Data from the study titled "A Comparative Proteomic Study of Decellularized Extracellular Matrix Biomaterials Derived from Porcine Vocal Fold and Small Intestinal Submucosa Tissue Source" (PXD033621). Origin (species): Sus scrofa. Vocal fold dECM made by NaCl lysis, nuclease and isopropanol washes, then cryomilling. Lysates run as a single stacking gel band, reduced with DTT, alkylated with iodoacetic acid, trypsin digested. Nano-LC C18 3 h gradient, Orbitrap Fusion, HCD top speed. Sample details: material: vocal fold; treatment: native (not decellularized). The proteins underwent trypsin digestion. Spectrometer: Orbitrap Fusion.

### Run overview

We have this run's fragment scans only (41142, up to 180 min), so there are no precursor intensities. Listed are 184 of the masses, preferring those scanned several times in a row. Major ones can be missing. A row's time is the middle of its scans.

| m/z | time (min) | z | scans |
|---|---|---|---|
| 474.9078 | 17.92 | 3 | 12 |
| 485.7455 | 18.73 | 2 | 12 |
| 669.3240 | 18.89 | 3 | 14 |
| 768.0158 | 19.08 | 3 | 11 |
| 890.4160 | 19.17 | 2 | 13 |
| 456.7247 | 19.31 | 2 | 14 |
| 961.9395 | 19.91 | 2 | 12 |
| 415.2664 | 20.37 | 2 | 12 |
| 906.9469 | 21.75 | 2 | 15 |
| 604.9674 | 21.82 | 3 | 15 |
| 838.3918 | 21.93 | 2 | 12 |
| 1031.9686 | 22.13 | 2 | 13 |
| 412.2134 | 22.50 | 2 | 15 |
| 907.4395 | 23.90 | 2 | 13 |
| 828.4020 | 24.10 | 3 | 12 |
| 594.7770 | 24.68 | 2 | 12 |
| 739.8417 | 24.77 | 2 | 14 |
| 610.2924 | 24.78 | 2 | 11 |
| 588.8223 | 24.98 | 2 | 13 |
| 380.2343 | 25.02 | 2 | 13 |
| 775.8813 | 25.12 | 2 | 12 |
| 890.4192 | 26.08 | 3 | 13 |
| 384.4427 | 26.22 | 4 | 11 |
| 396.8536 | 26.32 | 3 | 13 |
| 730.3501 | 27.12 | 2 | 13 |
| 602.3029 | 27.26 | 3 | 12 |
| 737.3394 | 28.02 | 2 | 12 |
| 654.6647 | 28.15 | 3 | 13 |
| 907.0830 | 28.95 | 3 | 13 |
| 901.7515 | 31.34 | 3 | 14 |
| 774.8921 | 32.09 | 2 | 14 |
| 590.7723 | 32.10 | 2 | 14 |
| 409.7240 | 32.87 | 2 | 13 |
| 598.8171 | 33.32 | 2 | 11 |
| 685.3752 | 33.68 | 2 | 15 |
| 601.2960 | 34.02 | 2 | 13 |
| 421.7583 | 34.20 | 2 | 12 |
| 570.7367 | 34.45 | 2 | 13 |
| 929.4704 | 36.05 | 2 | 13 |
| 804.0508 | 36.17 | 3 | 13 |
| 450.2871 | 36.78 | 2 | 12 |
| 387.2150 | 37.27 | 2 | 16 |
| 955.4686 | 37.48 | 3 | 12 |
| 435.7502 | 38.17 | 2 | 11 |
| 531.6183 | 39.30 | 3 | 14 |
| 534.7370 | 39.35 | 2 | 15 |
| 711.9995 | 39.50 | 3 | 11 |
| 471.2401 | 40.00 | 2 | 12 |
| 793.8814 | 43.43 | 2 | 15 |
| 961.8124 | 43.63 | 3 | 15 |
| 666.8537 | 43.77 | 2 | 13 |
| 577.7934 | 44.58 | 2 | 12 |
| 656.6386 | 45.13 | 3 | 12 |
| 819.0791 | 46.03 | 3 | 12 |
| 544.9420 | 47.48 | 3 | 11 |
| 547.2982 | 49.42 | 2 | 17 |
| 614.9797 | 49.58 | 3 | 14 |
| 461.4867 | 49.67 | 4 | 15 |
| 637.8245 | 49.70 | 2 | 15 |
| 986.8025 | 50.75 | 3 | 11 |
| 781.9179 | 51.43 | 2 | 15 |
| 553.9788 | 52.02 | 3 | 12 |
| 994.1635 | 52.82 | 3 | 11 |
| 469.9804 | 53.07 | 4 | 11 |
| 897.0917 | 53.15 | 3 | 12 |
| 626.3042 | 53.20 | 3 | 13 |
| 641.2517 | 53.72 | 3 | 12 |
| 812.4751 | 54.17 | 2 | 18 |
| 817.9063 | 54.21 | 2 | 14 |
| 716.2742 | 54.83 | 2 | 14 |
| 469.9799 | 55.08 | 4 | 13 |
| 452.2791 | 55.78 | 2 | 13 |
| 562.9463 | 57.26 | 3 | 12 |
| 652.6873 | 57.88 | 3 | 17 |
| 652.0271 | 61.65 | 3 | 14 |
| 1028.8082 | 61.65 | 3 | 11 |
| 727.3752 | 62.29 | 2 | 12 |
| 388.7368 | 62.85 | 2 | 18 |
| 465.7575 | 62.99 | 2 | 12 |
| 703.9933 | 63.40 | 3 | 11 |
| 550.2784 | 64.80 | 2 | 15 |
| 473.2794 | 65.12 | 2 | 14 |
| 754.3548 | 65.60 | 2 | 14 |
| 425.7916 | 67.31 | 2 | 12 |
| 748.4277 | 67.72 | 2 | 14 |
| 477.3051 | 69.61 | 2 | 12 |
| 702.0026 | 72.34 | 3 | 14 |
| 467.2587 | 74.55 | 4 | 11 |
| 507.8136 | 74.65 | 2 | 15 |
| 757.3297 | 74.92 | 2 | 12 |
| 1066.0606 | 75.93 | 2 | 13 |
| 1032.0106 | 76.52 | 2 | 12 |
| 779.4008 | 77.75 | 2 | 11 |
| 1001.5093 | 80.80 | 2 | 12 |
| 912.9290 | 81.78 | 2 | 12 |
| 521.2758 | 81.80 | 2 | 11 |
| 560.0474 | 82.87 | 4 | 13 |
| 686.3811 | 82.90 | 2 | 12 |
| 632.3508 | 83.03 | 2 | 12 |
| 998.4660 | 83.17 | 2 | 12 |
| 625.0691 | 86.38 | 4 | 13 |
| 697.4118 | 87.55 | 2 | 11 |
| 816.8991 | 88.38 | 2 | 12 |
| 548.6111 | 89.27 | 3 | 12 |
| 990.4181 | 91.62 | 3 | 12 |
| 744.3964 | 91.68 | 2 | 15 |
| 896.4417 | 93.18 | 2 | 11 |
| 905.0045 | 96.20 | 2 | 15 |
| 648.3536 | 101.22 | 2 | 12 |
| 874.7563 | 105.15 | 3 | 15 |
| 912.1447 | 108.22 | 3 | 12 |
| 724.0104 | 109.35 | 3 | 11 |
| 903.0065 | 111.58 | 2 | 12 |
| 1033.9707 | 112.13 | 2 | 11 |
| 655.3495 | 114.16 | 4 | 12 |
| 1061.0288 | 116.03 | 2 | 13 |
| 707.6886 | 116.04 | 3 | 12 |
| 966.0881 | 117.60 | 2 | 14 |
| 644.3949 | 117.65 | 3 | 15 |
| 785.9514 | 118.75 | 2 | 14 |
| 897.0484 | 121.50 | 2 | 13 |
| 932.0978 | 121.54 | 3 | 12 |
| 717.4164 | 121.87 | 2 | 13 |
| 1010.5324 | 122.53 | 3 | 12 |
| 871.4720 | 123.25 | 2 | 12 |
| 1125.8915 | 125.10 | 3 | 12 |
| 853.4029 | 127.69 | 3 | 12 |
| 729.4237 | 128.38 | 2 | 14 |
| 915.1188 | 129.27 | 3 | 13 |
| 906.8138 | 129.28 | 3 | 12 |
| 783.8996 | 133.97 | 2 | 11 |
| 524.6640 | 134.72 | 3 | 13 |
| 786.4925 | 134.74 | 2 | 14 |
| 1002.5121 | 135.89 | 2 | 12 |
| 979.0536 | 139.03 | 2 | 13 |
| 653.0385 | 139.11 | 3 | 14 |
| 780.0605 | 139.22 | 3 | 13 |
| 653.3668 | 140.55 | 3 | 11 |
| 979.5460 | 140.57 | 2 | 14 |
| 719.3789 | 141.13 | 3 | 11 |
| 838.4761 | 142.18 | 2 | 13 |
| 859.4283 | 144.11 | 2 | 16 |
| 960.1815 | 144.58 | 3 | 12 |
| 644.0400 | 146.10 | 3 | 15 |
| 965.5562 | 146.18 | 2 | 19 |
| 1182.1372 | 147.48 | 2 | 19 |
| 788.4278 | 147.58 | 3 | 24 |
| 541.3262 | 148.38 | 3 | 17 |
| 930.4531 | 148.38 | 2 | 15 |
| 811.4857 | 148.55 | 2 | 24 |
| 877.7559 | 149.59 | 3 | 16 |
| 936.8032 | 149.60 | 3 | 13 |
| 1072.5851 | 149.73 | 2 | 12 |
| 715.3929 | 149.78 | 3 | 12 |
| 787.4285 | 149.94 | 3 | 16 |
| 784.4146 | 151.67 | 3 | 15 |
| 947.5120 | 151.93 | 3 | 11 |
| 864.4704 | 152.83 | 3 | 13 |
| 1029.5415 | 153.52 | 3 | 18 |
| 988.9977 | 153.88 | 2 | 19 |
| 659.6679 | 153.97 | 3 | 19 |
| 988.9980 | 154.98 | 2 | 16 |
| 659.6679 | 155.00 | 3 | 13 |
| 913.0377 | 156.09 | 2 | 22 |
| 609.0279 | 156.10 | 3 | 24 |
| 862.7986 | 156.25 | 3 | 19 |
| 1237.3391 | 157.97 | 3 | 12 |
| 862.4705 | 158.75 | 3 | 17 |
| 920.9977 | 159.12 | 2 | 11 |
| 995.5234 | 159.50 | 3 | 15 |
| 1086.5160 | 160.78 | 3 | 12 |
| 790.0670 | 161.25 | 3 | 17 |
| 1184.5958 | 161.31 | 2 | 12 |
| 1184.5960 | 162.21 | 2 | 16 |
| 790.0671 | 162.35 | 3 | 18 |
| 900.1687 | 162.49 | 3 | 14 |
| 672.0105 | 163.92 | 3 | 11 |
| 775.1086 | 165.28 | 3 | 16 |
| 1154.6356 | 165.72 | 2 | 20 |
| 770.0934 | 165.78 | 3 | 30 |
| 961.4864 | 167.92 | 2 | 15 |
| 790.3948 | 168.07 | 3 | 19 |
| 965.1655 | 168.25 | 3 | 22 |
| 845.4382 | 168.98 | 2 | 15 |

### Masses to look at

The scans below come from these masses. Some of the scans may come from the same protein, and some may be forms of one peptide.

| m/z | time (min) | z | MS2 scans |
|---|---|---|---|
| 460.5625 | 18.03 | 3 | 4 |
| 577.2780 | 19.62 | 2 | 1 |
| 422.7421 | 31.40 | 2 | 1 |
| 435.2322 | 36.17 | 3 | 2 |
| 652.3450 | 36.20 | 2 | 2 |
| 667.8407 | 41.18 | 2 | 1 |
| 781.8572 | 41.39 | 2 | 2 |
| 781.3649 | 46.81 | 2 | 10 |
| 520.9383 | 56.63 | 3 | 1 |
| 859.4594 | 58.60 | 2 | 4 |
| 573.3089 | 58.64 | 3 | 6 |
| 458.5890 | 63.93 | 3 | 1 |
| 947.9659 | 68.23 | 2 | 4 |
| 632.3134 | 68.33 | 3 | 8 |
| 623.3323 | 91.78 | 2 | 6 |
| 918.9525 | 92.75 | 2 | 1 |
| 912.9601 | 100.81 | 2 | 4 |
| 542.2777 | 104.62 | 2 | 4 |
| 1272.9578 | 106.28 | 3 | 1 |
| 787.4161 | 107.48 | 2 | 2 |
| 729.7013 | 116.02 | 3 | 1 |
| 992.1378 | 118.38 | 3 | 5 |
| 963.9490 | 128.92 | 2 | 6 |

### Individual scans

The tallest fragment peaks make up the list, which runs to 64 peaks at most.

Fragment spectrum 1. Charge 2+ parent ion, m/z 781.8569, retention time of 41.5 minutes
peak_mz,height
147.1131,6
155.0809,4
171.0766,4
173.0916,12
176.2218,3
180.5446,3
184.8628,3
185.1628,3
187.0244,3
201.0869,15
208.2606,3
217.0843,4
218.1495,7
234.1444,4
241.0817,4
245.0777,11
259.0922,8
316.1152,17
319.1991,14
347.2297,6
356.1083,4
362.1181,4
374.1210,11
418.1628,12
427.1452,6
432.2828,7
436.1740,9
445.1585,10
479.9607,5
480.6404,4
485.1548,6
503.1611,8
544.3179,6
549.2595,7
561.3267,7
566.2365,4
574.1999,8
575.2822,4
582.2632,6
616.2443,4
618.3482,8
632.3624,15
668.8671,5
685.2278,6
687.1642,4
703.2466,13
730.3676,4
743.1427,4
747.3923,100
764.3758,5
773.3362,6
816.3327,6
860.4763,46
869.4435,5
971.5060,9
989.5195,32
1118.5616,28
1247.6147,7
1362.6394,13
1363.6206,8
First choice: AEDEEEIN(+0.98)AELTAK - very high, 99%
Explained peaks: y1 147.1131 | y2 218.1495 | y3 319.1991 | y4 432.2828 | y5 561.3267 | y6 632.3624 | y7 747.3923 | y8 860.4763 | y9 989.5195 | y10 1118.5616 | y11 1247.6147 | y12 1362.6394 | b2 201.0869 | b3 316.1152 | b4 445.1585 | b5 574.1999 | b6 703.2466 | b7 816.3327 | y7-NH3 730.3676 | y9-H2O 971.5060 | b4-H2O 427.1452 | b6-H2O 685.2278 | a2 173.0916 | prec-NH3²⁺ 773.3362 | int ED-CO 217.0843 | int EE-H2O 241.0817 | int ED 245.0777 | int EE 259.0922 | int EDE-H2O 356.1083 | int EDE 374.1210 | int EDEE 503.1611

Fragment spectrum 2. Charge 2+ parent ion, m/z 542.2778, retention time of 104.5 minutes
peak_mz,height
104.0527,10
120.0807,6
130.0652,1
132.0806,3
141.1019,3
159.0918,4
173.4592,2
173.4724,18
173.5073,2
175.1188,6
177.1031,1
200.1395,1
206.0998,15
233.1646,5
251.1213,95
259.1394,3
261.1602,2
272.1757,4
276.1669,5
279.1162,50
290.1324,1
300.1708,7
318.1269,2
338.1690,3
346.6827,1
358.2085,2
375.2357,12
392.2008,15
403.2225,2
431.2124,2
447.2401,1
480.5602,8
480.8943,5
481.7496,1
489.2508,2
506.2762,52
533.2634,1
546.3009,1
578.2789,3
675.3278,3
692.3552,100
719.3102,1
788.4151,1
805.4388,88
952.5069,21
First choice: MFLWMVTR - very high, 99%
Explained peaks: y1 175.1188 | y2 276.1669 | y3 375.2357 | y4 506.2762 | y5 692.3552 | y5²⁺ 346.6827 | y6 805.4388 | y6²⁺ 403.2225 | y7 952.5069 | b2 279.1162 | b3 392.2008 | b4 578.2789 | y2-NH3 259.1394 | y3-NH3 358.2085 | y4-NH3 489.2508 | y5-NH3 675.3278 | y5-NH3²⁺ 338.1690 | y6-NH3 788.4151 | a2 251.1213 | int FL-CO 233.1646 | int FL 261.1602 | int LW-CO 272.1757 | int WM-CO 290.1324 | int LW 300.1708 | int WM 318.1269 | int LWM 431.2124 | int FLW 447.2401 | Imm-M 104.0527 | Imm-F 120.0807 | Imm-W 159.0918

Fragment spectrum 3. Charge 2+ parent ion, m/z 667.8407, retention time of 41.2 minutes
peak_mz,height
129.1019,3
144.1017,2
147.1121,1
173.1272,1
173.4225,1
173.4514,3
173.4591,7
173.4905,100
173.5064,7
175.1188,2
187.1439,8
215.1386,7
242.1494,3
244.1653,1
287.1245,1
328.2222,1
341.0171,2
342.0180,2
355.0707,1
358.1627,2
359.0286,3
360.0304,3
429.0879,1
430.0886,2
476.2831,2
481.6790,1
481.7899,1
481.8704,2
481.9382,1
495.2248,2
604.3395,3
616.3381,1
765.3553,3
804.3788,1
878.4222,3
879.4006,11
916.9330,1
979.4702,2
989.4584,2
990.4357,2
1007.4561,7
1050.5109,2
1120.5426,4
First choice: TLIQNC(+58.01)GASTIR - very high, 99%
Explained peaks: y1 175.1188 | y4 476.2831 | y6 604.3395 | y7 765.3553 | y8 879.4006 | y9 1007.4561 | y10 1120.5426 | b2 215.1386 | b3 328.2222 | y9-NH3 990.4357 | y9-H2O²⁺ 495.2248 | a2 187.1439

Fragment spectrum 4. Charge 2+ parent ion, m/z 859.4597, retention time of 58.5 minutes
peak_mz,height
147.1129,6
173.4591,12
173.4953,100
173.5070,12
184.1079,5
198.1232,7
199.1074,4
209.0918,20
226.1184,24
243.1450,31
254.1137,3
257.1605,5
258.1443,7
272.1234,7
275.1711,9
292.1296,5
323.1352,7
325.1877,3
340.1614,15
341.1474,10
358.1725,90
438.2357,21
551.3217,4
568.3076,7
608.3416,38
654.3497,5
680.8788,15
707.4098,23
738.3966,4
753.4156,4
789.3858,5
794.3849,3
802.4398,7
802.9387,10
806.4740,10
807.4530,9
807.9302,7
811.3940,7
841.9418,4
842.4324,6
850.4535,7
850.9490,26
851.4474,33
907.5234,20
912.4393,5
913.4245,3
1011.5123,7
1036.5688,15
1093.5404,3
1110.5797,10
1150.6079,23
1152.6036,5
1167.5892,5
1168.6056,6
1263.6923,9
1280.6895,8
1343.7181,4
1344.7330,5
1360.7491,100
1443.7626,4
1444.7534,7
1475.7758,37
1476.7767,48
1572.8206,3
First choice: NKDPLNETVVGLYQK - very high, 99%
Explained peaks: y1 147.1129 | y2 275.1711 | y3 438.2357 | y4 551.3217 | y5 608.3416 | y6 707.4098 | y7 806.4740 | y8 907.5234 | y9 1036.5688 | y10 1150.6079 | y11 1263.6923 | y12 1360.7491 | y12²⁺ 680.8788 | y13 1475.7758 | y13²⁺ 738.3966 | y14²⁺ 802.4398 | b2 243.1450 | b3 358.1725 | b5 568.3076 | b7 811.3940 | b8 912.4393 | b9 1011.5123 | b10 1110.5797 | b11 1167.5892 | b12 1280.6895 | b13 1443.7626 | y2-H2O 257.1605 | y2-NH3 258.1443 | y12-NH3 1343.7181 | b2-NH3 226.1184 | b3-H2O 340.1614 | b3-NH3 341.1474 | prec-H2O²⁺ 850.4535 | prec-NH3²⁺ 850.9490 | int YQ 292.1296 | int PLN 325.1877 | int PLNETV 654.3497 | y14²⁺+i 802.9387 | prec-NH3²⁺+i 851.4474 | y12-NH3+i 1344.7330 | y13+i 1476.7767

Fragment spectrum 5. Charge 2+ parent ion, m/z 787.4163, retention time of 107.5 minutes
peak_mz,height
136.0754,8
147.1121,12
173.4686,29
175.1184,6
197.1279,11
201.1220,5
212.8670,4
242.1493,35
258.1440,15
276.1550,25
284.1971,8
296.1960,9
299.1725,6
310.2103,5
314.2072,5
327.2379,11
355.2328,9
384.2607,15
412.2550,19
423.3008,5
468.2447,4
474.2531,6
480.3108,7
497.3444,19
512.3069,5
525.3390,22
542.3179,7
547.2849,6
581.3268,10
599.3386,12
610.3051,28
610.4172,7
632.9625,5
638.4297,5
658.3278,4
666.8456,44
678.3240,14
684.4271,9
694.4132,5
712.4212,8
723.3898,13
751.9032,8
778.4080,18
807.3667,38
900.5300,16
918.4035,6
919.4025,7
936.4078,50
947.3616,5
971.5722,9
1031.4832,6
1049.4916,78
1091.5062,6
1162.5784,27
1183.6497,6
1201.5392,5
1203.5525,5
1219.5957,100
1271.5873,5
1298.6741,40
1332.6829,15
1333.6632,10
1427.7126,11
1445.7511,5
First choice: AGLLGLLEEMRDEK - very high, 99%
Explained peaks: y1 147.1121 | y2 276.1550 | y4 547.2849 | y5 678.3240 | y6 807.3667 | y7 936.4078 | y8 1049.4916 | y9 1162.5784 | y10 1219.5957 | y10²⁺ 610.3051 | y11 1332.6829 | y11²⁺ 666.8456 | y12 1445.7511 | y12²⁺ 723.3898 | y13²⁺ 751.9032 | b3 242.1493 | b4 355.2328 | b5 412.2550 | b6 525.3390 | b7 638.4297 | b11 1183.6497 | b12 1298.6741 | b13 1427.7126 | y2-H2O 258.1440 | y7-H2O 918.4035 | y8-H2O 1031.4832 | y11-NH3²⁺ 658.3278 | a4 327.2379 | a5 384.2607 | a6 497.3444 | prec-H2O²⁺ 778.4080 | int GLL 284.1971 | y7-H2O+i 919.4025

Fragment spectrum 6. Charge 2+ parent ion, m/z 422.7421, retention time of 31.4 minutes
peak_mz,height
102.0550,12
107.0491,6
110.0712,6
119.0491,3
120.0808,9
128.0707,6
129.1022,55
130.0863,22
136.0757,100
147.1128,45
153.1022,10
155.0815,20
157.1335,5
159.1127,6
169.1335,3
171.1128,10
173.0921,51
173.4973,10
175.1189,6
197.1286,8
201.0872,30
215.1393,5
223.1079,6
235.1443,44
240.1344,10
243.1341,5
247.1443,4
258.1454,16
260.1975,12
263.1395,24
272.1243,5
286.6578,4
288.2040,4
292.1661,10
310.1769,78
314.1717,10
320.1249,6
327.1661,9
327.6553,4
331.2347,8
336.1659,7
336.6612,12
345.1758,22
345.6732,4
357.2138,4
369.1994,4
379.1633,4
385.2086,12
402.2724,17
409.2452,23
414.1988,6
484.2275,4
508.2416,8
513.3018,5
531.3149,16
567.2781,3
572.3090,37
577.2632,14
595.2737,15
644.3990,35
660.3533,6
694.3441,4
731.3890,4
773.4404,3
First choice: AELEAALK - very high, 99%
Explained peaks: y1 147.1128 | y2 260.1975 | y3 331.2347 | y4 402.2724 | y5 531.3149 | y6 644.3990 | y7 773.4404 | b2 201.0872 | b3 314.1717 | y1-H2O 129.1022 | y1-NH3 130.0863 | y5-H2O 513.3018 | b6-H2O 567.2781 | a2 173.0921 | int EAA 272.1243 | int LEAA 385.2086 | Imm-E 102.0550
Apparently also in the isolation window: KESYSVYVYK, charge 3, m/z 422.55; its peaks: b2 258.1454 | y2 310.1769 | b3 345.1758 | y3 409.2452 | b4 508.2416 | y4 572.3090 | b5 595.2737 | b6 694.3441

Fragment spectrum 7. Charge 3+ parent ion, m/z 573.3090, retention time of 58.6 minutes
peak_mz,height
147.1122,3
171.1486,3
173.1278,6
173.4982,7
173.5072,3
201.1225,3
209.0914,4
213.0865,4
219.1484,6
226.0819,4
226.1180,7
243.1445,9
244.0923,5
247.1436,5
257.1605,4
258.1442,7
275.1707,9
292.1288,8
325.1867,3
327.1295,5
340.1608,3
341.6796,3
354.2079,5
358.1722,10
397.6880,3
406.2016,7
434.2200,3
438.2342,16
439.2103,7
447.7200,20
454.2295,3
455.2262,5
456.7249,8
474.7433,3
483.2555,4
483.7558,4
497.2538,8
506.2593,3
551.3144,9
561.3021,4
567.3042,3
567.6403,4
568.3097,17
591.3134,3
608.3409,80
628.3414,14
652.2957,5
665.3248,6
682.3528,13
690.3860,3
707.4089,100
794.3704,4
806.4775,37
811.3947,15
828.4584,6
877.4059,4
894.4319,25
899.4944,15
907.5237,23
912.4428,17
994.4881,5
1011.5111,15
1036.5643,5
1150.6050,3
Same neutral mass as scan 4, at another charge and at about the same time. Shared peaks include that scan's y3, y4, y5, y6, y7, y8, y9 and y10.
First choice: NKDPLNETVVGLYQK - very high, 99%
Explained peaks: y1 147.1122 | y2 275.1707 | y3 438.2342 | y4 551.3144 | y5 608.3409 | y6 707.4089 | y6²⁺ 354.2079 | y7 806.4775 | y8 907.5237 | y9 1036.5643 | y10 1150.6050 | b2 243.1445 | b3 358.1722 | b4 455.2262 | b5 568.3097 | b6 682.3528 | b6²⁺ 341.6796 | b7 811.3947 | b7²⁺ 406.2016 | b8 912.4428 | b8²⁺ 456.7249 | b9 1011.5111 | b9²⁺ 506.2593 | y2-H2O 257.1605 | y2-NH3 258.1442 | y5-NH3 591.3134 | y6-NH3 690.3860 | b2-NH3 226.1180 | b3-H2O 340.1608 | b6-NH3 665.3248 | b7-NH3 794.3704 | b7-NH3²⁺ 397.6880 | b8-H2O 894.4319 | b8-H2O²⁺ 447.7200 | b9-NH3 994.4881 | b9-H2O²⁺ 497.2538 | prec-H2O³⁺ 567.3042 | int TV-CO 173.1278 | int TV 201.1225 | int DP 213.0865 | int NE-H2O 226.0819 | int NE 244.0923 | int YQ 292.1288 | int PLN 325.1867 | int PLNE 454.2295 | prec-H2O³⁺+i 567.6403

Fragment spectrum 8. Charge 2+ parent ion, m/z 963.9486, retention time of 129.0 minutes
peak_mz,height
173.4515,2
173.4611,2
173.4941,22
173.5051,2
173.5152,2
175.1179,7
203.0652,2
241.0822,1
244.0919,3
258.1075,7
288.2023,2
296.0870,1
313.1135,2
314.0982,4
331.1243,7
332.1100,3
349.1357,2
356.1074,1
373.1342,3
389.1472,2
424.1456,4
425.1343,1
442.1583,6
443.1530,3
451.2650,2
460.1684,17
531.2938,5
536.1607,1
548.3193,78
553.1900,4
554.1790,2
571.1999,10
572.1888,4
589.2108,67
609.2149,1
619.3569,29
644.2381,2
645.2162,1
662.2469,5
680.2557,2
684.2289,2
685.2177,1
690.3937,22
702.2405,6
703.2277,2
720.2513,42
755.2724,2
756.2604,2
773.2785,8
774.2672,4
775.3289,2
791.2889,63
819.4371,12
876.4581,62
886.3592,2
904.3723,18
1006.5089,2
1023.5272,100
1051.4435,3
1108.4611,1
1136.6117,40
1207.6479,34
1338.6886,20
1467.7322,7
First choice: (+42.01)-SSDQEMAIFGEAAPYLR - very high, 99%
Explained peaks: y1 175.1179 | y2 288.2023 | y3 451.2650 | y4 548.3193 | y5 619.3569 | y6 690.3937 | y7 819.4371 | y8 876.4581 | y9 1023.5272 | y10 1136.6117 | y11 1207.6479 | y12 1338.6886 | y13 1467.7322 | b3 332.1100 | b4 460.1684 | b5 589.2108 | b6 720.2513 | b7 791.2889 | b8 904.3723 | b9 1051.4435 | b10 1108.4611 | y4-NH3 531.2938 | y9-NH3 1006.5089 | b3-H2O 314.0982 | b4-H2O 442.1583 | b5-H2O 571.1999 | b5-NH3 572.1888 | b6-H2O 702.2405 | b6-NH3 703.2277 | b7-H2O 773.2785 | b7-NH3 774.2672 | b8-H2O 886.3592 | int SD 203.0652 | int DQ 244.0919 | int QE 258.1075 | int SDQ-H2O 313.1135 | int SDQ 331.1243 | int DQE 373.1342 | int QEM 389.1472

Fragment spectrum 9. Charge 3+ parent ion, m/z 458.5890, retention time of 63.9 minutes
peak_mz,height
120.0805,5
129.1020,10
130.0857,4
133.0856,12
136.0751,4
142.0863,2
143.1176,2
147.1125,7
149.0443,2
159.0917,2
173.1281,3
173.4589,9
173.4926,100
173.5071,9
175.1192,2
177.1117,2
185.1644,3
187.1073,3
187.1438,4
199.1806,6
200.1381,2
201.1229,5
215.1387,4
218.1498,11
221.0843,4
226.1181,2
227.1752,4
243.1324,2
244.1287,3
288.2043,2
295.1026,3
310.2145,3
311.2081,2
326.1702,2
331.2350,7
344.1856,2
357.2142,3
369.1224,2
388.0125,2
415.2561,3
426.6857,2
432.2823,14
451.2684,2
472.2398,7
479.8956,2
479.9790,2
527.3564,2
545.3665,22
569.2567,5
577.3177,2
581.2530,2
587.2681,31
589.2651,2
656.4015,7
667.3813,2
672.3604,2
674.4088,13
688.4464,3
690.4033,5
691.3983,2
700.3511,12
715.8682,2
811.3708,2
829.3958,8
First choice: KDIDDLELTLAK - very high, 99%
Explained peaks: y1 147.1125 | y2 218.1498 | y3 331.2350 | y4 432.2823 | y5 545.3665 | y6 674.4088 | b2 244.1287 | b3 357.2142 | b4 472.2398 | b5 587.2681 | b6 700.3511 | b7 829.3958 | y1-H2O 129.1020 | y1-NH3 130.0857 | y2-H2O 200.1381 | y2-NH3 201.1229 | y4-NH3 415.2561 | y5-H2O 527.3564 | y6-H2O 656.4015 | b2-H2O 226.1181 | b5-H2O 569.2567 | a6 672.3604 | int LT-CO 187.1438 | int LT 215.1387 | int LE 243.1324

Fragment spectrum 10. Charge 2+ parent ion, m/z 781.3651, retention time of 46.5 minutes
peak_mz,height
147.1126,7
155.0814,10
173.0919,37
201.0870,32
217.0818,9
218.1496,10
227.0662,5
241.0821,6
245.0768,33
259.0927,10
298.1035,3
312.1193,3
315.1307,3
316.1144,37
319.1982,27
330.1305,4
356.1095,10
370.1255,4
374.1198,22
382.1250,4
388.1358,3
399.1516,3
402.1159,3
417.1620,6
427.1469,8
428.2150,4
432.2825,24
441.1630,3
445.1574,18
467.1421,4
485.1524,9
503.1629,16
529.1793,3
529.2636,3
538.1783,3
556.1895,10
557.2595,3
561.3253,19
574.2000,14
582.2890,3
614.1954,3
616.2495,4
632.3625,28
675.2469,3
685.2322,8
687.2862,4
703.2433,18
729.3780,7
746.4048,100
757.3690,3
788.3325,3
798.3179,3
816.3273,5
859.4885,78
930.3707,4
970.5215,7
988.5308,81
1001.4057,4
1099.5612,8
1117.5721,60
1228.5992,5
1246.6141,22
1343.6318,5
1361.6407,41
Compared with scan 1, this peptide measures about 0.98 Da lighter. Recurring here: scan 1's b6, b7, y1, y2, y3, y4, y5 and y6. Shifted by that mass: scan 1's y7 to 746.4048, y8 to 859.4885, y9 to 988.5308, y10 to 1117.5721, y11 to 1246.6141.
First choice: AEDEEEINAELTAK - very high, 99%
Explained peaks: y1 147.1126 | y2 218.1496 | y3 319.1982 | y4 432.2825 | y5 561.3253 | y6 632.3625 | y7 746.4048 | y8 859.4885 | y9 988.5308 | y10 1117.5721 | y11 1246.6141 | y12 1361.6407 | b2 201.0870 | b3 316.1144 | b4 445.1574 | b5 574.2000 | b6 703.2433 | b7 816.3273 | b8 930.3707 | b9 1001.4057 | y7-NH3 729.3780 | y9-H2O 970.5215 | y10-H2O 1099.5612 | y11-H2O 1228.5992 | y12-H2O 1343.6318 | b3-H2O 298.1035 | b4-H2O 427.1469 | b5-H2O 556.1895 | b6-H2O 685.2322 | b7-H2O 798.3179 | a2 173.0919 | a4 417.1620 | a6 675.2469 | a7 788.3325 | int ED-CO 217.0818 | int ED-H2O 227.0662 | int EE-H2O 241.0821 | int ED 245.0768 | int EE 259.0927 | int NAE 315.1307 | int EDE-H2O 356.1095 | int EEE-H2O 370.1255 | int EDE 374.1198 | int EEE 388.1358 | int EINA 428.2150 | int EDEE 503.1629

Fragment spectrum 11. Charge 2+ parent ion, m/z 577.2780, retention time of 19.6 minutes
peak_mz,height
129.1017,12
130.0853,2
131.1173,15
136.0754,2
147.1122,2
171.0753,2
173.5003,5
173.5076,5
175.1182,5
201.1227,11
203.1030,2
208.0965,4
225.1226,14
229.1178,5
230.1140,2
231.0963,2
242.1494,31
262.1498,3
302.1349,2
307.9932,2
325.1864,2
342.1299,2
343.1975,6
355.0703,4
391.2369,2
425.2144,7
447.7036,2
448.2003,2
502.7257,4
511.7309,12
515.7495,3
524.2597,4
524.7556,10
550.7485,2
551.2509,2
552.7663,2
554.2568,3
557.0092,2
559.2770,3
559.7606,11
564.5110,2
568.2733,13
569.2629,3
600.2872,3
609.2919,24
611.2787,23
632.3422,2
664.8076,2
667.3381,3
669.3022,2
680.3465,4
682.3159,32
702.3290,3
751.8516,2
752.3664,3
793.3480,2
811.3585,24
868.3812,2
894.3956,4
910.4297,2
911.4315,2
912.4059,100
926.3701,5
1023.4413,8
First choice: LQTEAGEYSR - very high, 99%
Explained peaks: y1 175.1182 | y2 262.1498 | y3 425.2144 | y4 554.2568 | y5 611.2787 | y6 682.3159 | y7 811.3585 | y8 912.4059 | b2 242.1494 | b3 343.1975 | y7-H2O 793.3480 | y8-H2O 894.3956 | y8-H2O²⁺ 447.7036 | y9-NH3 1023.4413 | y9-H2O²⁺ 511.7309 | b2-NH3 225.1226 | b3-H2O 325.1864 | prec-H2O²⁺ 568.2733 | int TE-CO 203.1030 | int QT 230.1140 | int TE 231.0963 | int TEA 302.1349 | Imm-Y 136.0754

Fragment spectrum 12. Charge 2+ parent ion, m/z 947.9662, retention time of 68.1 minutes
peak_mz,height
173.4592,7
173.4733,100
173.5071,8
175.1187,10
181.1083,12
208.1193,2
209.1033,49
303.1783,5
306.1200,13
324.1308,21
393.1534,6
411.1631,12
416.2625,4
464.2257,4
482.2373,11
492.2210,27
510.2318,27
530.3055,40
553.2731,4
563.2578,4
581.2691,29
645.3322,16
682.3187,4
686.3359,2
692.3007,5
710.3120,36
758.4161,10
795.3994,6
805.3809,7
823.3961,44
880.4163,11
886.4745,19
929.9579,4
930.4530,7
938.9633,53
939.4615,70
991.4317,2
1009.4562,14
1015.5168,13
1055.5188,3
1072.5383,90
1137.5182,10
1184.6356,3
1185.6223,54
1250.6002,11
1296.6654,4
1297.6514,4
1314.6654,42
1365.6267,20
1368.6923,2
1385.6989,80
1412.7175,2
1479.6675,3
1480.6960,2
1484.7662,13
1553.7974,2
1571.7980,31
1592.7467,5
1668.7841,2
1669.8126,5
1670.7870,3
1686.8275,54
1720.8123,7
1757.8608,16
First choice: HADSVAELGEQIDNLQR - very high, 99%
Explained peaks: y1 175.1187 | y2 303.1783 | y3 416.2625 | y4 530.3055 | y5 645.3322 | y6 758.4161 | y7 886.4745 | y8 1015.5168 | y9 1072.5383 | y10 1185.6223 | y11 1314.6654 | y12 1385.6989 | y13 1484.7662 | y14 1571.7980 | y15 1686.8275 | y16 1757.8608 | b2 209.1033 | b3 324.1308 | b4 411.1631 | b5 510.2318 | b6 581.2691 | b7 710.3120 | b8 823.3961 | b9 880.4163 | b10 1009.4562 | b11 1137.5182 | b12 1250.6002 | b13 1365.6267 | b14 1479.6675 | b15 1592.7467 | b16 1720.8123 | y9-NH3 1055.5188 | y11-H2O 1296.6654 | y11-NH3 1297.6514 | y14-H2O 1553.7974 | y15-NH3 1669.8126 | b3-H2O 306.1200 | b4-H2O 393.1534 | b5-H2O 492.2210 | b6-H2O 563.2578 | b7-H2O 692.3007 | b8-H2O 805.3809 | a2 181.1083 | a5 482.2373 | a6 553.2731 | a7 682.3187 | a8 795.3994 | prec-H2O²⁺ 938.9633 | prec-NH3²⁺ 939.4615

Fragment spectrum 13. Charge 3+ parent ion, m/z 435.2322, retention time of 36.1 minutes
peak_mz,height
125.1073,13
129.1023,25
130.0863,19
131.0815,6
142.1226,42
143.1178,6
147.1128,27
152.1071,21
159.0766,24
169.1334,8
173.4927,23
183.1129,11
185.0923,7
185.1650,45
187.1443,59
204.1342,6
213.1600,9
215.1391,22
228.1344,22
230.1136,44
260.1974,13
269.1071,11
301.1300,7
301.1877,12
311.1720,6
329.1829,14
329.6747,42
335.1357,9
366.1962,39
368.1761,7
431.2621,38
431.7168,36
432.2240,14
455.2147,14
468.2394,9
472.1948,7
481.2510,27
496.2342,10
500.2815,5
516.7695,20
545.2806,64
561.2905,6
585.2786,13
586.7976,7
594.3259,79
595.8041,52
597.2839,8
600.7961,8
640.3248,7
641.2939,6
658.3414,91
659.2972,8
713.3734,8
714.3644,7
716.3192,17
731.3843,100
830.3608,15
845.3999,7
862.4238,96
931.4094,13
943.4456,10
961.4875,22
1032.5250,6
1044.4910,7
First choice: LTGAVMHYGNLK - very high, 99%
Explained peaks: y1 147.1128 | y2 260.1974 | y4 431.2621 | y5 594.3259 | y6 731.3843 | y6²⁺ 366.1962 | y7 862.4238 | y7²⁺ 431.7168 | y8 961.4875 | y8²⁺ 481.2510 | y9 1032.5250 | y9²⁺ 516.7695 | y10²⁺ 545.2806 | y11²⁺ 595.8041 | b2 215.1391 | b10 1044.4910 | y1-H2O 129.1023 | y1-NH3 130.0863 | y6-NH3 714.3644 | y7-NH3 845.3999 | y11-H2O²⁺ 586.7976 | a2 187.1443 | int TG-CO 131.0815 | int TG 159.0766 | int NL 228.1344 | int TGA 230.1136 | int MH 269.1071 | int HY 301.1300 | int TGAV 329.1829 | int YGN 335.1357 | int VMH 368.1761 | int HYGN 472.1948

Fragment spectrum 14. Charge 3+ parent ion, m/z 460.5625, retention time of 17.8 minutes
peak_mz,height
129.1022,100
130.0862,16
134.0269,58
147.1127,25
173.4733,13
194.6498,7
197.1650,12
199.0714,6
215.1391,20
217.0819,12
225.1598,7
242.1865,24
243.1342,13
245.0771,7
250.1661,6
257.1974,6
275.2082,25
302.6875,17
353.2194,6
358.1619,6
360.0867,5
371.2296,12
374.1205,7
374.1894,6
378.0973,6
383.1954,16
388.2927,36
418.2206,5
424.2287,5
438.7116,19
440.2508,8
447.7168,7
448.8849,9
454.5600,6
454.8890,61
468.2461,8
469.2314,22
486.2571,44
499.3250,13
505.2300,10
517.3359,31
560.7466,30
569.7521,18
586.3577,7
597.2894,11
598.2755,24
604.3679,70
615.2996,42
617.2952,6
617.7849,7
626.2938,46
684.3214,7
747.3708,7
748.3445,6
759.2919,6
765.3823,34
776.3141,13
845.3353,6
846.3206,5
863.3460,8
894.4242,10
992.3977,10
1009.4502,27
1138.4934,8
First choice: KLEDEC(+58.01)SELKK - very high, 99%
Explained peaks: y1 147.1127 | y2 275.2082 | y3 388.2927 | y3²⁺ 194.6498 | y4 517.3359 | y5 604.3679 | y5²⁺ 302.6875 | y6 765.3823 | y6²⁺ 383.1954 | y7 894.4242 | y7²⁺ 447.7168 | y8 1009.4502 | y8²⁺ 505.2300 | y9 1138.4934 | y9²⁺ 569.7521 | y10²⁺ 626.2938 | b2 242.1865 | b3 371.2296 | b4 486.2571 | b5 615.2996 | b6 776.3141 | b7 863.3460 | b8 992.3977 | y1-H2O 129.1022 | y1-NH3 130.0862 | y2-H2O 257.1974 | y4-H2O 499.3250 | y4-H2O²⁺ 250.1661 | y5-H2O 586.3577 | y6-H2O 747.3708 | y6-H2O²⁺ 374.1894 | y7-H2O²⁺ 438.7116 | y9-H2O²⁺ 560.7466 | y10-NH3²⁺ 617.7849 | b2-NH3 225.1598 | b3-H2O 353.2194 | b4-H2O 468.2461 | b4-NH3 469.2314 | b5-H2O 597.2894 | b5-NH3 598.2755 | b6-NH3 759.2919 | b7-H2O 845.3353 | b7-NH3 846.3206 | prec-H2O³⁺ 454.5600 | prec-NH3³⁺ 454.8890 | int SE-H2O 199.0714 | int LE-CO 215.1391 | int SE 217.0819 | int LE 243.1342 | int ED 245.0771 | int LED 358.1619 | int EC(+58.01)S-H2O 360.0867 | int EDE 374.1205 | int EC(+58.01)S 378.0973

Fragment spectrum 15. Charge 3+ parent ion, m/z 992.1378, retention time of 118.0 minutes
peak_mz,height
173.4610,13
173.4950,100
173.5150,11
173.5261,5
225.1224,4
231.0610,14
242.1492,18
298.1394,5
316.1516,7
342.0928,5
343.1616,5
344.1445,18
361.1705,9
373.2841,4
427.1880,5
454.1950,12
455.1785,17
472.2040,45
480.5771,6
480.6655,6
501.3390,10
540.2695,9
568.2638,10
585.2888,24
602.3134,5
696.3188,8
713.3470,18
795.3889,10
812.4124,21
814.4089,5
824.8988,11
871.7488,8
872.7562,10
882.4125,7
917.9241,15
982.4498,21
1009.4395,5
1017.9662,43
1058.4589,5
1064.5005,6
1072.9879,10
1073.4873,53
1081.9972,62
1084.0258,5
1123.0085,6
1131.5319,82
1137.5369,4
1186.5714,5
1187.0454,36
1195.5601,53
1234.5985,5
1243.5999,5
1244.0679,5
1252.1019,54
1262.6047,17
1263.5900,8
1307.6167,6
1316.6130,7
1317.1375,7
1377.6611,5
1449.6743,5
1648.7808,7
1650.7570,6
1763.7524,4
First choice: N(+0.98)DLQLQVQAEADSLADAEERC(+58.01)DQLIK - very high, 98%
Explained peaks: y3 373.2841 | y4 501.3390 | y10 1262.6047 | y14 1648.7808 | y14²⁺ 824.8988 | y15²⁺ 882.4125 | y16²⁺ 917.9241 | y17²⁺ 982.4498 | y18²⁺ 1017.9662 | y19²⁺ 1081.9972 | y20²⁺ 1131.5319 | y21²⁺ 1195.5601 | y22²⁺ 1252.1019 | b2 231.0610 | b3 344.1445 | b4 472.2040 | b5 585.2888 | b6 713.3470 | b7 812.4124 | y19-H2O²⁺ 1072.9879 | y19-NH3²⁺ 1073.4873 | y20-NH3²⁺ 1123.0085 | y21-NH3²⁺ 1187.0454 | y22-NH3²⁺ 1243.5999 | y23-NH3²⁺ 1307.6167 | b4-H2O 454.1950 | b4-NH3 455.1785 | b5-NH3 568.2638 | b6-NH3 696.3188 | b7-NH3 795.3889 | a3 316.1516 | int LQ 242.1492

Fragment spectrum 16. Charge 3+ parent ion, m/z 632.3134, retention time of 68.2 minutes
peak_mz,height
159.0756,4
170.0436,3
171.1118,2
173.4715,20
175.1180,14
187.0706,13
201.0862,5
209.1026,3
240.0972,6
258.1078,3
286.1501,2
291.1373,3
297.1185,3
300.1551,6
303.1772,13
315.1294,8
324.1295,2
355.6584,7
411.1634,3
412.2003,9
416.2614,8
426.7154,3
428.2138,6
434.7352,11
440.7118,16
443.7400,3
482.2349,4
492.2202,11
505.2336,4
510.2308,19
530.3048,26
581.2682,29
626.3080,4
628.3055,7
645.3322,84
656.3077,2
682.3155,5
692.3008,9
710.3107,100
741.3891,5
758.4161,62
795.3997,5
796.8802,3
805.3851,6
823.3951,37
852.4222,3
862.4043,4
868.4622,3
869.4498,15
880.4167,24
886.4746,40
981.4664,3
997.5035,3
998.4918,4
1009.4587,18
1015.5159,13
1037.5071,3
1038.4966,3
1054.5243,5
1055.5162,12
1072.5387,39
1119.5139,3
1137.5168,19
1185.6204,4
The same neutral mass as scan 12, in a different charge state and at about the same time. The peaks in common include scan 12's y3, y4, y5, y6, y7, y8, y9 and y10.
First choice: HADSVAELGEQIDNLQR - very high, 99%
Explained peaks: y1 175.1180 | y2 303.1772 | y3 416.2614 | y4 530.3048 | y5 645.3322 | y6 758.4161 | y7 886.4746 | y7²⁺ 443.7400 | y8 1015.5159 | y9 1072.5387 | y10 1185.6204 | b2 209.1026 | b3 324.1295 | b4 411.1634 | b5 510.2308 | b6 581.2682 | b6²⁺ 291.1373 | b7 710.3107 | b7²⁺ 355.6584 | b8 823.3951 | b8²⁺ 412.2003 | b9 880.4167 | b9²⁺ 440.7118 | b10 1009.4587 | b10²⁺ 505.2336 | b11 1137.5168 | b15²⁺ 796.8802 | y2-NH3 286.1501 | y5-NH3 628.3055 | y6-NH3 741.3891 | y7-H2O 868.4622 | y7-NH3 869.4498 | y7-H2O²⁺ 434.7352 | y8-H2O 997.5035 | y8-NH3 998.4918 | y9-H2O 1054.5243 | y9-NH3 1055.5162 | b5-H2O 492.2202 | b7-H2O 692.3008 | b8-H2O 805.3851 | b9-H2O 862.4043 | b11-H2O 1119.5139 | a5 482.2349 | a7 682.3155 | a8 795.3997 | a9 852.4222 | a10 981.4664 | prec-H2O³⁺ 626.3080 | int AD-CO 159.0756 | int VA 171.1118 | int AD 187.0706 | int AE 201.0862 | int EQ-H2O 240.0972 | int EQ 258.1078 | int GEQ-H2O 297.1185 | int VAE 300.1551 | int GEQ 315.1294 | int LGEQ 428.2138

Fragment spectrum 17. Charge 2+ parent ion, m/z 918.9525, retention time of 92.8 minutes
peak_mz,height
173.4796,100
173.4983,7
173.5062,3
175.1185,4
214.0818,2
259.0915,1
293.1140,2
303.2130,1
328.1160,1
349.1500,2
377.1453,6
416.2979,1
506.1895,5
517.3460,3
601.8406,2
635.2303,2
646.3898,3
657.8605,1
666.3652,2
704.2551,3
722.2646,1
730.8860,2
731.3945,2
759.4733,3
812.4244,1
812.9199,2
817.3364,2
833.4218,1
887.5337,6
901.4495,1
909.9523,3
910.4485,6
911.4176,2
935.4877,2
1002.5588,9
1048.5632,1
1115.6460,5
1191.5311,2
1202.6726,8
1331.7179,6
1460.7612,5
First choice: (+27.99)-NAYEESLDQLETLKR - high, 85%
Explained peaks: y1 175.1185 | y2 303.2130 | y3 416.2979 | y4 517.3460 | y5 646.3898 | y6 759.4733 | y7 887.5337 | y8 1002.5588 | y9 1115.6460 | y10 1202.6726 | y10²⁺ 601.8406 | y11 1331.7179 | y11²⁺ 666.3652 | y12 1460.7612 | y12²⁺ 730.8860 | y13²⁺ 812.4244 | b2 214.0818 | b3 377.1453 | b4 506.1895 | b5 635.2303 | b6 722.2646 | b10 1191.5311 | b6-H2O 704.2551 | b7-H2O 817.3364 | a3 349.1500 | prec-H2O²⁺ 909.9523 | prec-NH3²⁺ 910.4485 | int EE 259.0915 | int YE 293.1140 | y13²⁺+i 812.9199

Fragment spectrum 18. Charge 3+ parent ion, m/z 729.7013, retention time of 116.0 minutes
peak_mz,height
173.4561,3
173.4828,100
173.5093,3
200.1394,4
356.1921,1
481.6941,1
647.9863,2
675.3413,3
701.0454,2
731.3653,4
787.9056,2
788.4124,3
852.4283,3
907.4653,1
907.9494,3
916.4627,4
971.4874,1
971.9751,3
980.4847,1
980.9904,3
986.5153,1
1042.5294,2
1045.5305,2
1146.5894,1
First choice: NLQQEISDLTEQIAEGGK(+58.01)R - moderate, 65%
Explained peaks: y6 675.3413 | y9 1045.5305 | y10 1146.5894 | y13²⁺ 731.3653 | y14²⁺ 787.9056 | y15²⁺ 852.4283 | y16²⁺ 916.4627 | y17²⁺ 980.4847 | b3 356.1921 | y16-H2O²⁺ 907.4653 | y16-NH3²⁺ 907.9494 | y17-H2O²⁺ 971.4874 | y17-NH3²⁺ 971.9751 | a2 200.1394 | y14²⁺+i 788.4124 | y17²⁺+i 980.9904

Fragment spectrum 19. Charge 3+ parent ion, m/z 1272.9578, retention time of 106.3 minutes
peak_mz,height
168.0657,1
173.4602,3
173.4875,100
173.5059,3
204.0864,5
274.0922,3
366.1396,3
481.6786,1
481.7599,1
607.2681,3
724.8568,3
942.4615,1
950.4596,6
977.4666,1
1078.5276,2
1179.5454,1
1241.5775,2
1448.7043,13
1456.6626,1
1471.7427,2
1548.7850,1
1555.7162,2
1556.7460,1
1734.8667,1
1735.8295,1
First choice: DTPSYVHVENVSGAVSQLSLGEVPATTQPFVSSEER - high, 90%
Explained peaks: y5 607.2681 | y8 950.4596 | y9 1078.5276 | y13 1448.7043 | y13²⁺ 724.8568 | b11 1241.5775 | b14 1456.6626 | b15 1555.7162 | b18²⁺ 942.4615 | b19-NH3²⁺ 977.4666

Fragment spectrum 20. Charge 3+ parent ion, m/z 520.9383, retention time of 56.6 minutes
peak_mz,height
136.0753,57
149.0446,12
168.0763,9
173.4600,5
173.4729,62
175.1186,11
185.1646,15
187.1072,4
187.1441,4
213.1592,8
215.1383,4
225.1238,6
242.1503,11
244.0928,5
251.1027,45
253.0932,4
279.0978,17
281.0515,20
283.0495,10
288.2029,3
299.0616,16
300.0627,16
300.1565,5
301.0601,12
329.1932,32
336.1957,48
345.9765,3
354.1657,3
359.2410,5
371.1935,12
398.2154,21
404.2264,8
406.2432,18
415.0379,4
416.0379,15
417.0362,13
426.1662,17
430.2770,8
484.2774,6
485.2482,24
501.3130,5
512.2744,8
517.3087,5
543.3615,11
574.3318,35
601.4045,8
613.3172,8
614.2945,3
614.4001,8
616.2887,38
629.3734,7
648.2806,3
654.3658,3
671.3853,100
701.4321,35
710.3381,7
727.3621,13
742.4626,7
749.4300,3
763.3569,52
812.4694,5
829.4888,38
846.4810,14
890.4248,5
First choice: LQELENYPGIQTR - very high, 99%
Explained peaks: y1 175.1186 | y3 404.2264 | y4 517.3087 | y5 574.3318 | y6 671.3853 | y6²⁺ 336.1957 | b2 242.1503 | b3 371.1935 | b4 484.2774 | b5 613.3172 | b6 727.3621 | b7 890.4248 | b2-NH3 225.1238 | b3-NH3 354.1657 | b6-NH3 710.3381 | Imm-Y 136.0753
Apparently also in the isolation window: VLQSALAAIR, charge 2, m/z 521.32; its peaks: b2 213.1592 | y2 288.2029 | y3 359.2410 | y4 430.2770 | y5 543.3615 | y6 614.4001 | y7 701.4321 | y8 829.4888

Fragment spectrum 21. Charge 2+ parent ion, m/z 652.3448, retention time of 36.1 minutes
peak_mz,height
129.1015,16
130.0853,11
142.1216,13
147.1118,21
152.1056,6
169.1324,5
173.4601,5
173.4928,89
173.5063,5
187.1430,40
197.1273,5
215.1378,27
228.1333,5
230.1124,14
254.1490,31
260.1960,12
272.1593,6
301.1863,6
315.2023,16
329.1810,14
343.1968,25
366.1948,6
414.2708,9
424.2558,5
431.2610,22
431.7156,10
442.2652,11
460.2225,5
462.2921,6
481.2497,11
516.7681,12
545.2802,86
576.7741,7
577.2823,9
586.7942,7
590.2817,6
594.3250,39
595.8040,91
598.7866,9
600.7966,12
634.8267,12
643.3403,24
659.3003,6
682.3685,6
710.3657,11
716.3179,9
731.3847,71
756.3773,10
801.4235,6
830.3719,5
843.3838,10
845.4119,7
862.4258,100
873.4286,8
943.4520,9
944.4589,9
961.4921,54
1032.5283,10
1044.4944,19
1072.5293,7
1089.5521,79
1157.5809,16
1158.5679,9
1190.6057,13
Same neutral mass as scan 13, at another charge and at about the same time. The peaks in common include that scan's y7, y7²⁺, y8, y8²⁺, y9, y9²⁺, y10²⁺ and y11²⁺.
First choice: LTGAVMHYGNLK - very high, 99%
Explained peaks: y1 147.1118 | y2 260.1960 | y4 431.2610 | y5 594.3250 | y6 731.3847 | y6²⁺ 366.1948 | y7 862.4258 | y7²⁺ 431.7156 | y8 961.4921 | y8²⁺ 481.2497 | y9 1032.5283 | y9²⁺ 516.7681 | y10 1089.5521 | y10²⁺ 545.2802 | y11 1190.6057 | y11²⁺ 595.8040 | b2 215.1378 | b3 272.1593 | b4 343.1968 | b5 442.2652 | b7 710.3657 | b8 873.4286 | b10 1044.4944 | b11 1157.5809 | y1-H2O 129.1015 | y1-NH3 130.0853 | y8-NH3 944.4589 | y10-NH3 1072.5293 | y11-H2O²⁺ 586.7942 | b2-H2O 197.1273 | b3-H2O 254.1490 | b5-H2O 424.2558 | a2 187.1430 | a4 315.2023 | a5 414.2708 | a7 682.3685 | prec-H2O²⁺ 643.3403 | int NL 228.1333 | int TGA 230.1124 | int TGAV 329.1810

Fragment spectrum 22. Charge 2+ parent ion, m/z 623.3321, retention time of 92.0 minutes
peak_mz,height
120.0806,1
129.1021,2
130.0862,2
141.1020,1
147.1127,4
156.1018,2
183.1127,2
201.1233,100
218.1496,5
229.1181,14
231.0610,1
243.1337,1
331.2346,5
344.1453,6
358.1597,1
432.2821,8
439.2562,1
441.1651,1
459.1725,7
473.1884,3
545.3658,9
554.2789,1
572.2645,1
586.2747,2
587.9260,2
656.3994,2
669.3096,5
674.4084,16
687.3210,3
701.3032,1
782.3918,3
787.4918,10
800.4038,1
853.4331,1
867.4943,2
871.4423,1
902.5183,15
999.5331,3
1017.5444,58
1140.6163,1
Compared with scan 9, this peptide measures about 128.10 Da lighter. Recurring here: scan 9's y1, y2, y3, y4, y5 and y6. Shifted by that mass: that scan's b3 to 229.1181 (b2 here), b4 to 344.1453 (b3 here), b5 to 459.1725 (b4 here), b7 to 701.3032 (b6 here).
First choice: DIDDLELTLAK - very high, 99%
Explained peaks: y1 147.1127 | y2 218.1496 | y3 331.2346 | y4 432.2821 | y5 545.3658 | y6 674.4084 | y7 787.4918 | y8 902.5183 | y9 1017.5444 | b2 229.1181 | b3 344.1453 | b4 459.1725 | b6 701.3032 | y1-H2O 129.1021 | y1-NH3 130.0862 | y6-H2O 656.3994 | y9-H2O 999.5331 | b4-H2O 441.1651 | a2 201.1233 | int DD 231.0610 | int LE 243.1337 | int DLE 358.1597 | int DDLE 473.1884

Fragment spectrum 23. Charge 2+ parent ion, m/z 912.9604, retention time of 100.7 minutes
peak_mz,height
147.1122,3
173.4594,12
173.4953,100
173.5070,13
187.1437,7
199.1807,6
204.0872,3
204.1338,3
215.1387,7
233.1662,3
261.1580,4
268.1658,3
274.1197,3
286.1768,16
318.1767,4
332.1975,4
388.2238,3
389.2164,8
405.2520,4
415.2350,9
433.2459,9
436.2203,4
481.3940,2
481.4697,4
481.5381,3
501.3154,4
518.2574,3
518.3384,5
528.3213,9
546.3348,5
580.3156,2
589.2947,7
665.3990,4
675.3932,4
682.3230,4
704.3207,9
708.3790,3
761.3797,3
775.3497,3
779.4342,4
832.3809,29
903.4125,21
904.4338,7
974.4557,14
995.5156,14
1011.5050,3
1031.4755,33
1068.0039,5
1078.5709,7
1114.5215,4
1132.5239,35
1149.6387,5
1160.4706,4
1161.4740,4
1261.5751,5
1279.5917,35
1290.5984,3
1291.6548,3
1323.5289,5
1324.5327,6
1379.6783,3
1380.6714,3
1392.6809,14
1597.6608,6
First choice: TLAFLFTGAAGADAEAGGGK - very high, 99%
Explained peaks: y1 147.1122 | y2 204.1338 | y3 261.1580 | y4 318.1767 | y5 389.2164 | y6 518.2574 | y7 589.2947 | y8 704.3207 | y9 775.3497 | y10 832.3809 | y11 903.4125 | y12 974.4557 | y13 1031.4755 | y14 1132.5239 | y15 1279.5917 | y16 1392.6809 | b2 215.1387 | b3 286.1768 | b4 433.2459 | b5 546.3348 | y14-H2O 1114.5215 | y15-H2O 1261.5751 | y17-H2O²⁺ 761.3797 | b3-H2O 268.1658 | b4-H2O 415.2350 | b5-H2O 528.3213 | b6-H2O 675.3932 | a2 187.1437 | a4 405.2520 | prec-NH3²⁺ 904.4338 | int LAF 332.1975

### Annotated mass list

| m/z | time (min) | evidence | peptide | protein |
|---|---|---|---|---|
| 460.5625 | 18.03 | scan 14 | KLEDEC(+58.01)SELKK | MYH1 (or a close relative) |
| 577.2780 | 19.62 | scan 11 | LQTEAGEYSR | a variant or close relative of MYH1 |
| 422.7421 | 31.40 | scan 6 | AELEAALK | a variant or close relative of MYH1 |
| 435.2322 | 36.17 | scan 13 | LTGAVMHYGNLK | MYH1 (or a close relative) |
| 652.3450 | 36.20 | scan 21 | LTGAVMHYGNLK | MYH1 (or a close relative) |
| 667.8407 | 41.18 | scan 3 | TLIQNC(+58.01)GASTIR | CCT3 |
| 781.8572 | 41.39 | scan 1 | AEDEEEIN(+0.98)AELTAK | MYH1 (or a close relative) |
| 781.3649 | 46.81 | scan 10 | AEDEEEINAELTAK | MYH1 (or a close relative) |
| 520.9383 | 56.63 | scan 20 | LQELENYPGIQTR | BDH2 |
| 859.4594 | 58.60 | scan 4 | NKDPLNETVVGLYQK | MYH1 (or a close relative) |
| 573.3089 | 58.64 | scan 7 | NKDPLNETVVGLYQK | MYH1 (or a close relative) |
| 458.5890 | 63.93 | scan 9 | KDIDDLELTLAK | MYH1 (or a close relative) |
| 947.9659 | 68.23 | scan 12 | HADSVAELGEQIDNLQR | MYH1 (or a close relative) |
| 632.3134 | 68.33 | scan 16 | HADSVAELGEQIDNLQR | MYH1 (or a close relative) |
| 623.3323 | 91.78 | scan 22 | DIDDLELTLAK | MYH1 (or a close relative) |
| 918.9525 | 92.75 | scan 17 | (+27.99)-NAYEESLDQLETLKR | MYH1 (or a close relative) |
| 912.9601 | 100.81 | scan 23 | TLAFLFTGAAGADAEAGGGK | MYH1 |
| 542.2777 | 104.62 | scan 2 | MFLWMVTR | MYH1 (or a close relative) |
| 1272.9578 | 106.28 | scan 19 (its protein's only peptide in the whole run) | DTPSYVHVENVSGAVSQLSLGEVPATTQPFVSSEER | glycogenin glucosyltransferase (A0A8D0P480) (rests on one peptide) |
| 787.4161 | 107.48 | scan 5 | AGLLGLLEEMRDEK | MYH1 |
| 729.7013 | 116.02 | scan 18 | NLQQEISDLTEQIAEGGK(+58.01)R (uncertain) | MYH1 (or a close relative), if the peptide is right |
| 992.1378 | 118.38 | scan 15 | N(+0.98)DLQLQVQAEADSLADAEERC(+58.01)DQLIK | MYH1 |
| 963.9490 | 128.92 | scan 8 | (+42.01)-SSDQEMAIFGEAAPYLR | MYH1 (or a close relative) |

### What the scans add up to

- Scans 1, 2, 4, 5, 6, 7, 8, 9, 10, 11, 12, 13, 14, 15, 16, 17, 21, 22 and 23: 15 peptides of Myosin-1 (MYH1, Q9TV61) or of its close relatives. Scan 18 may belong here too.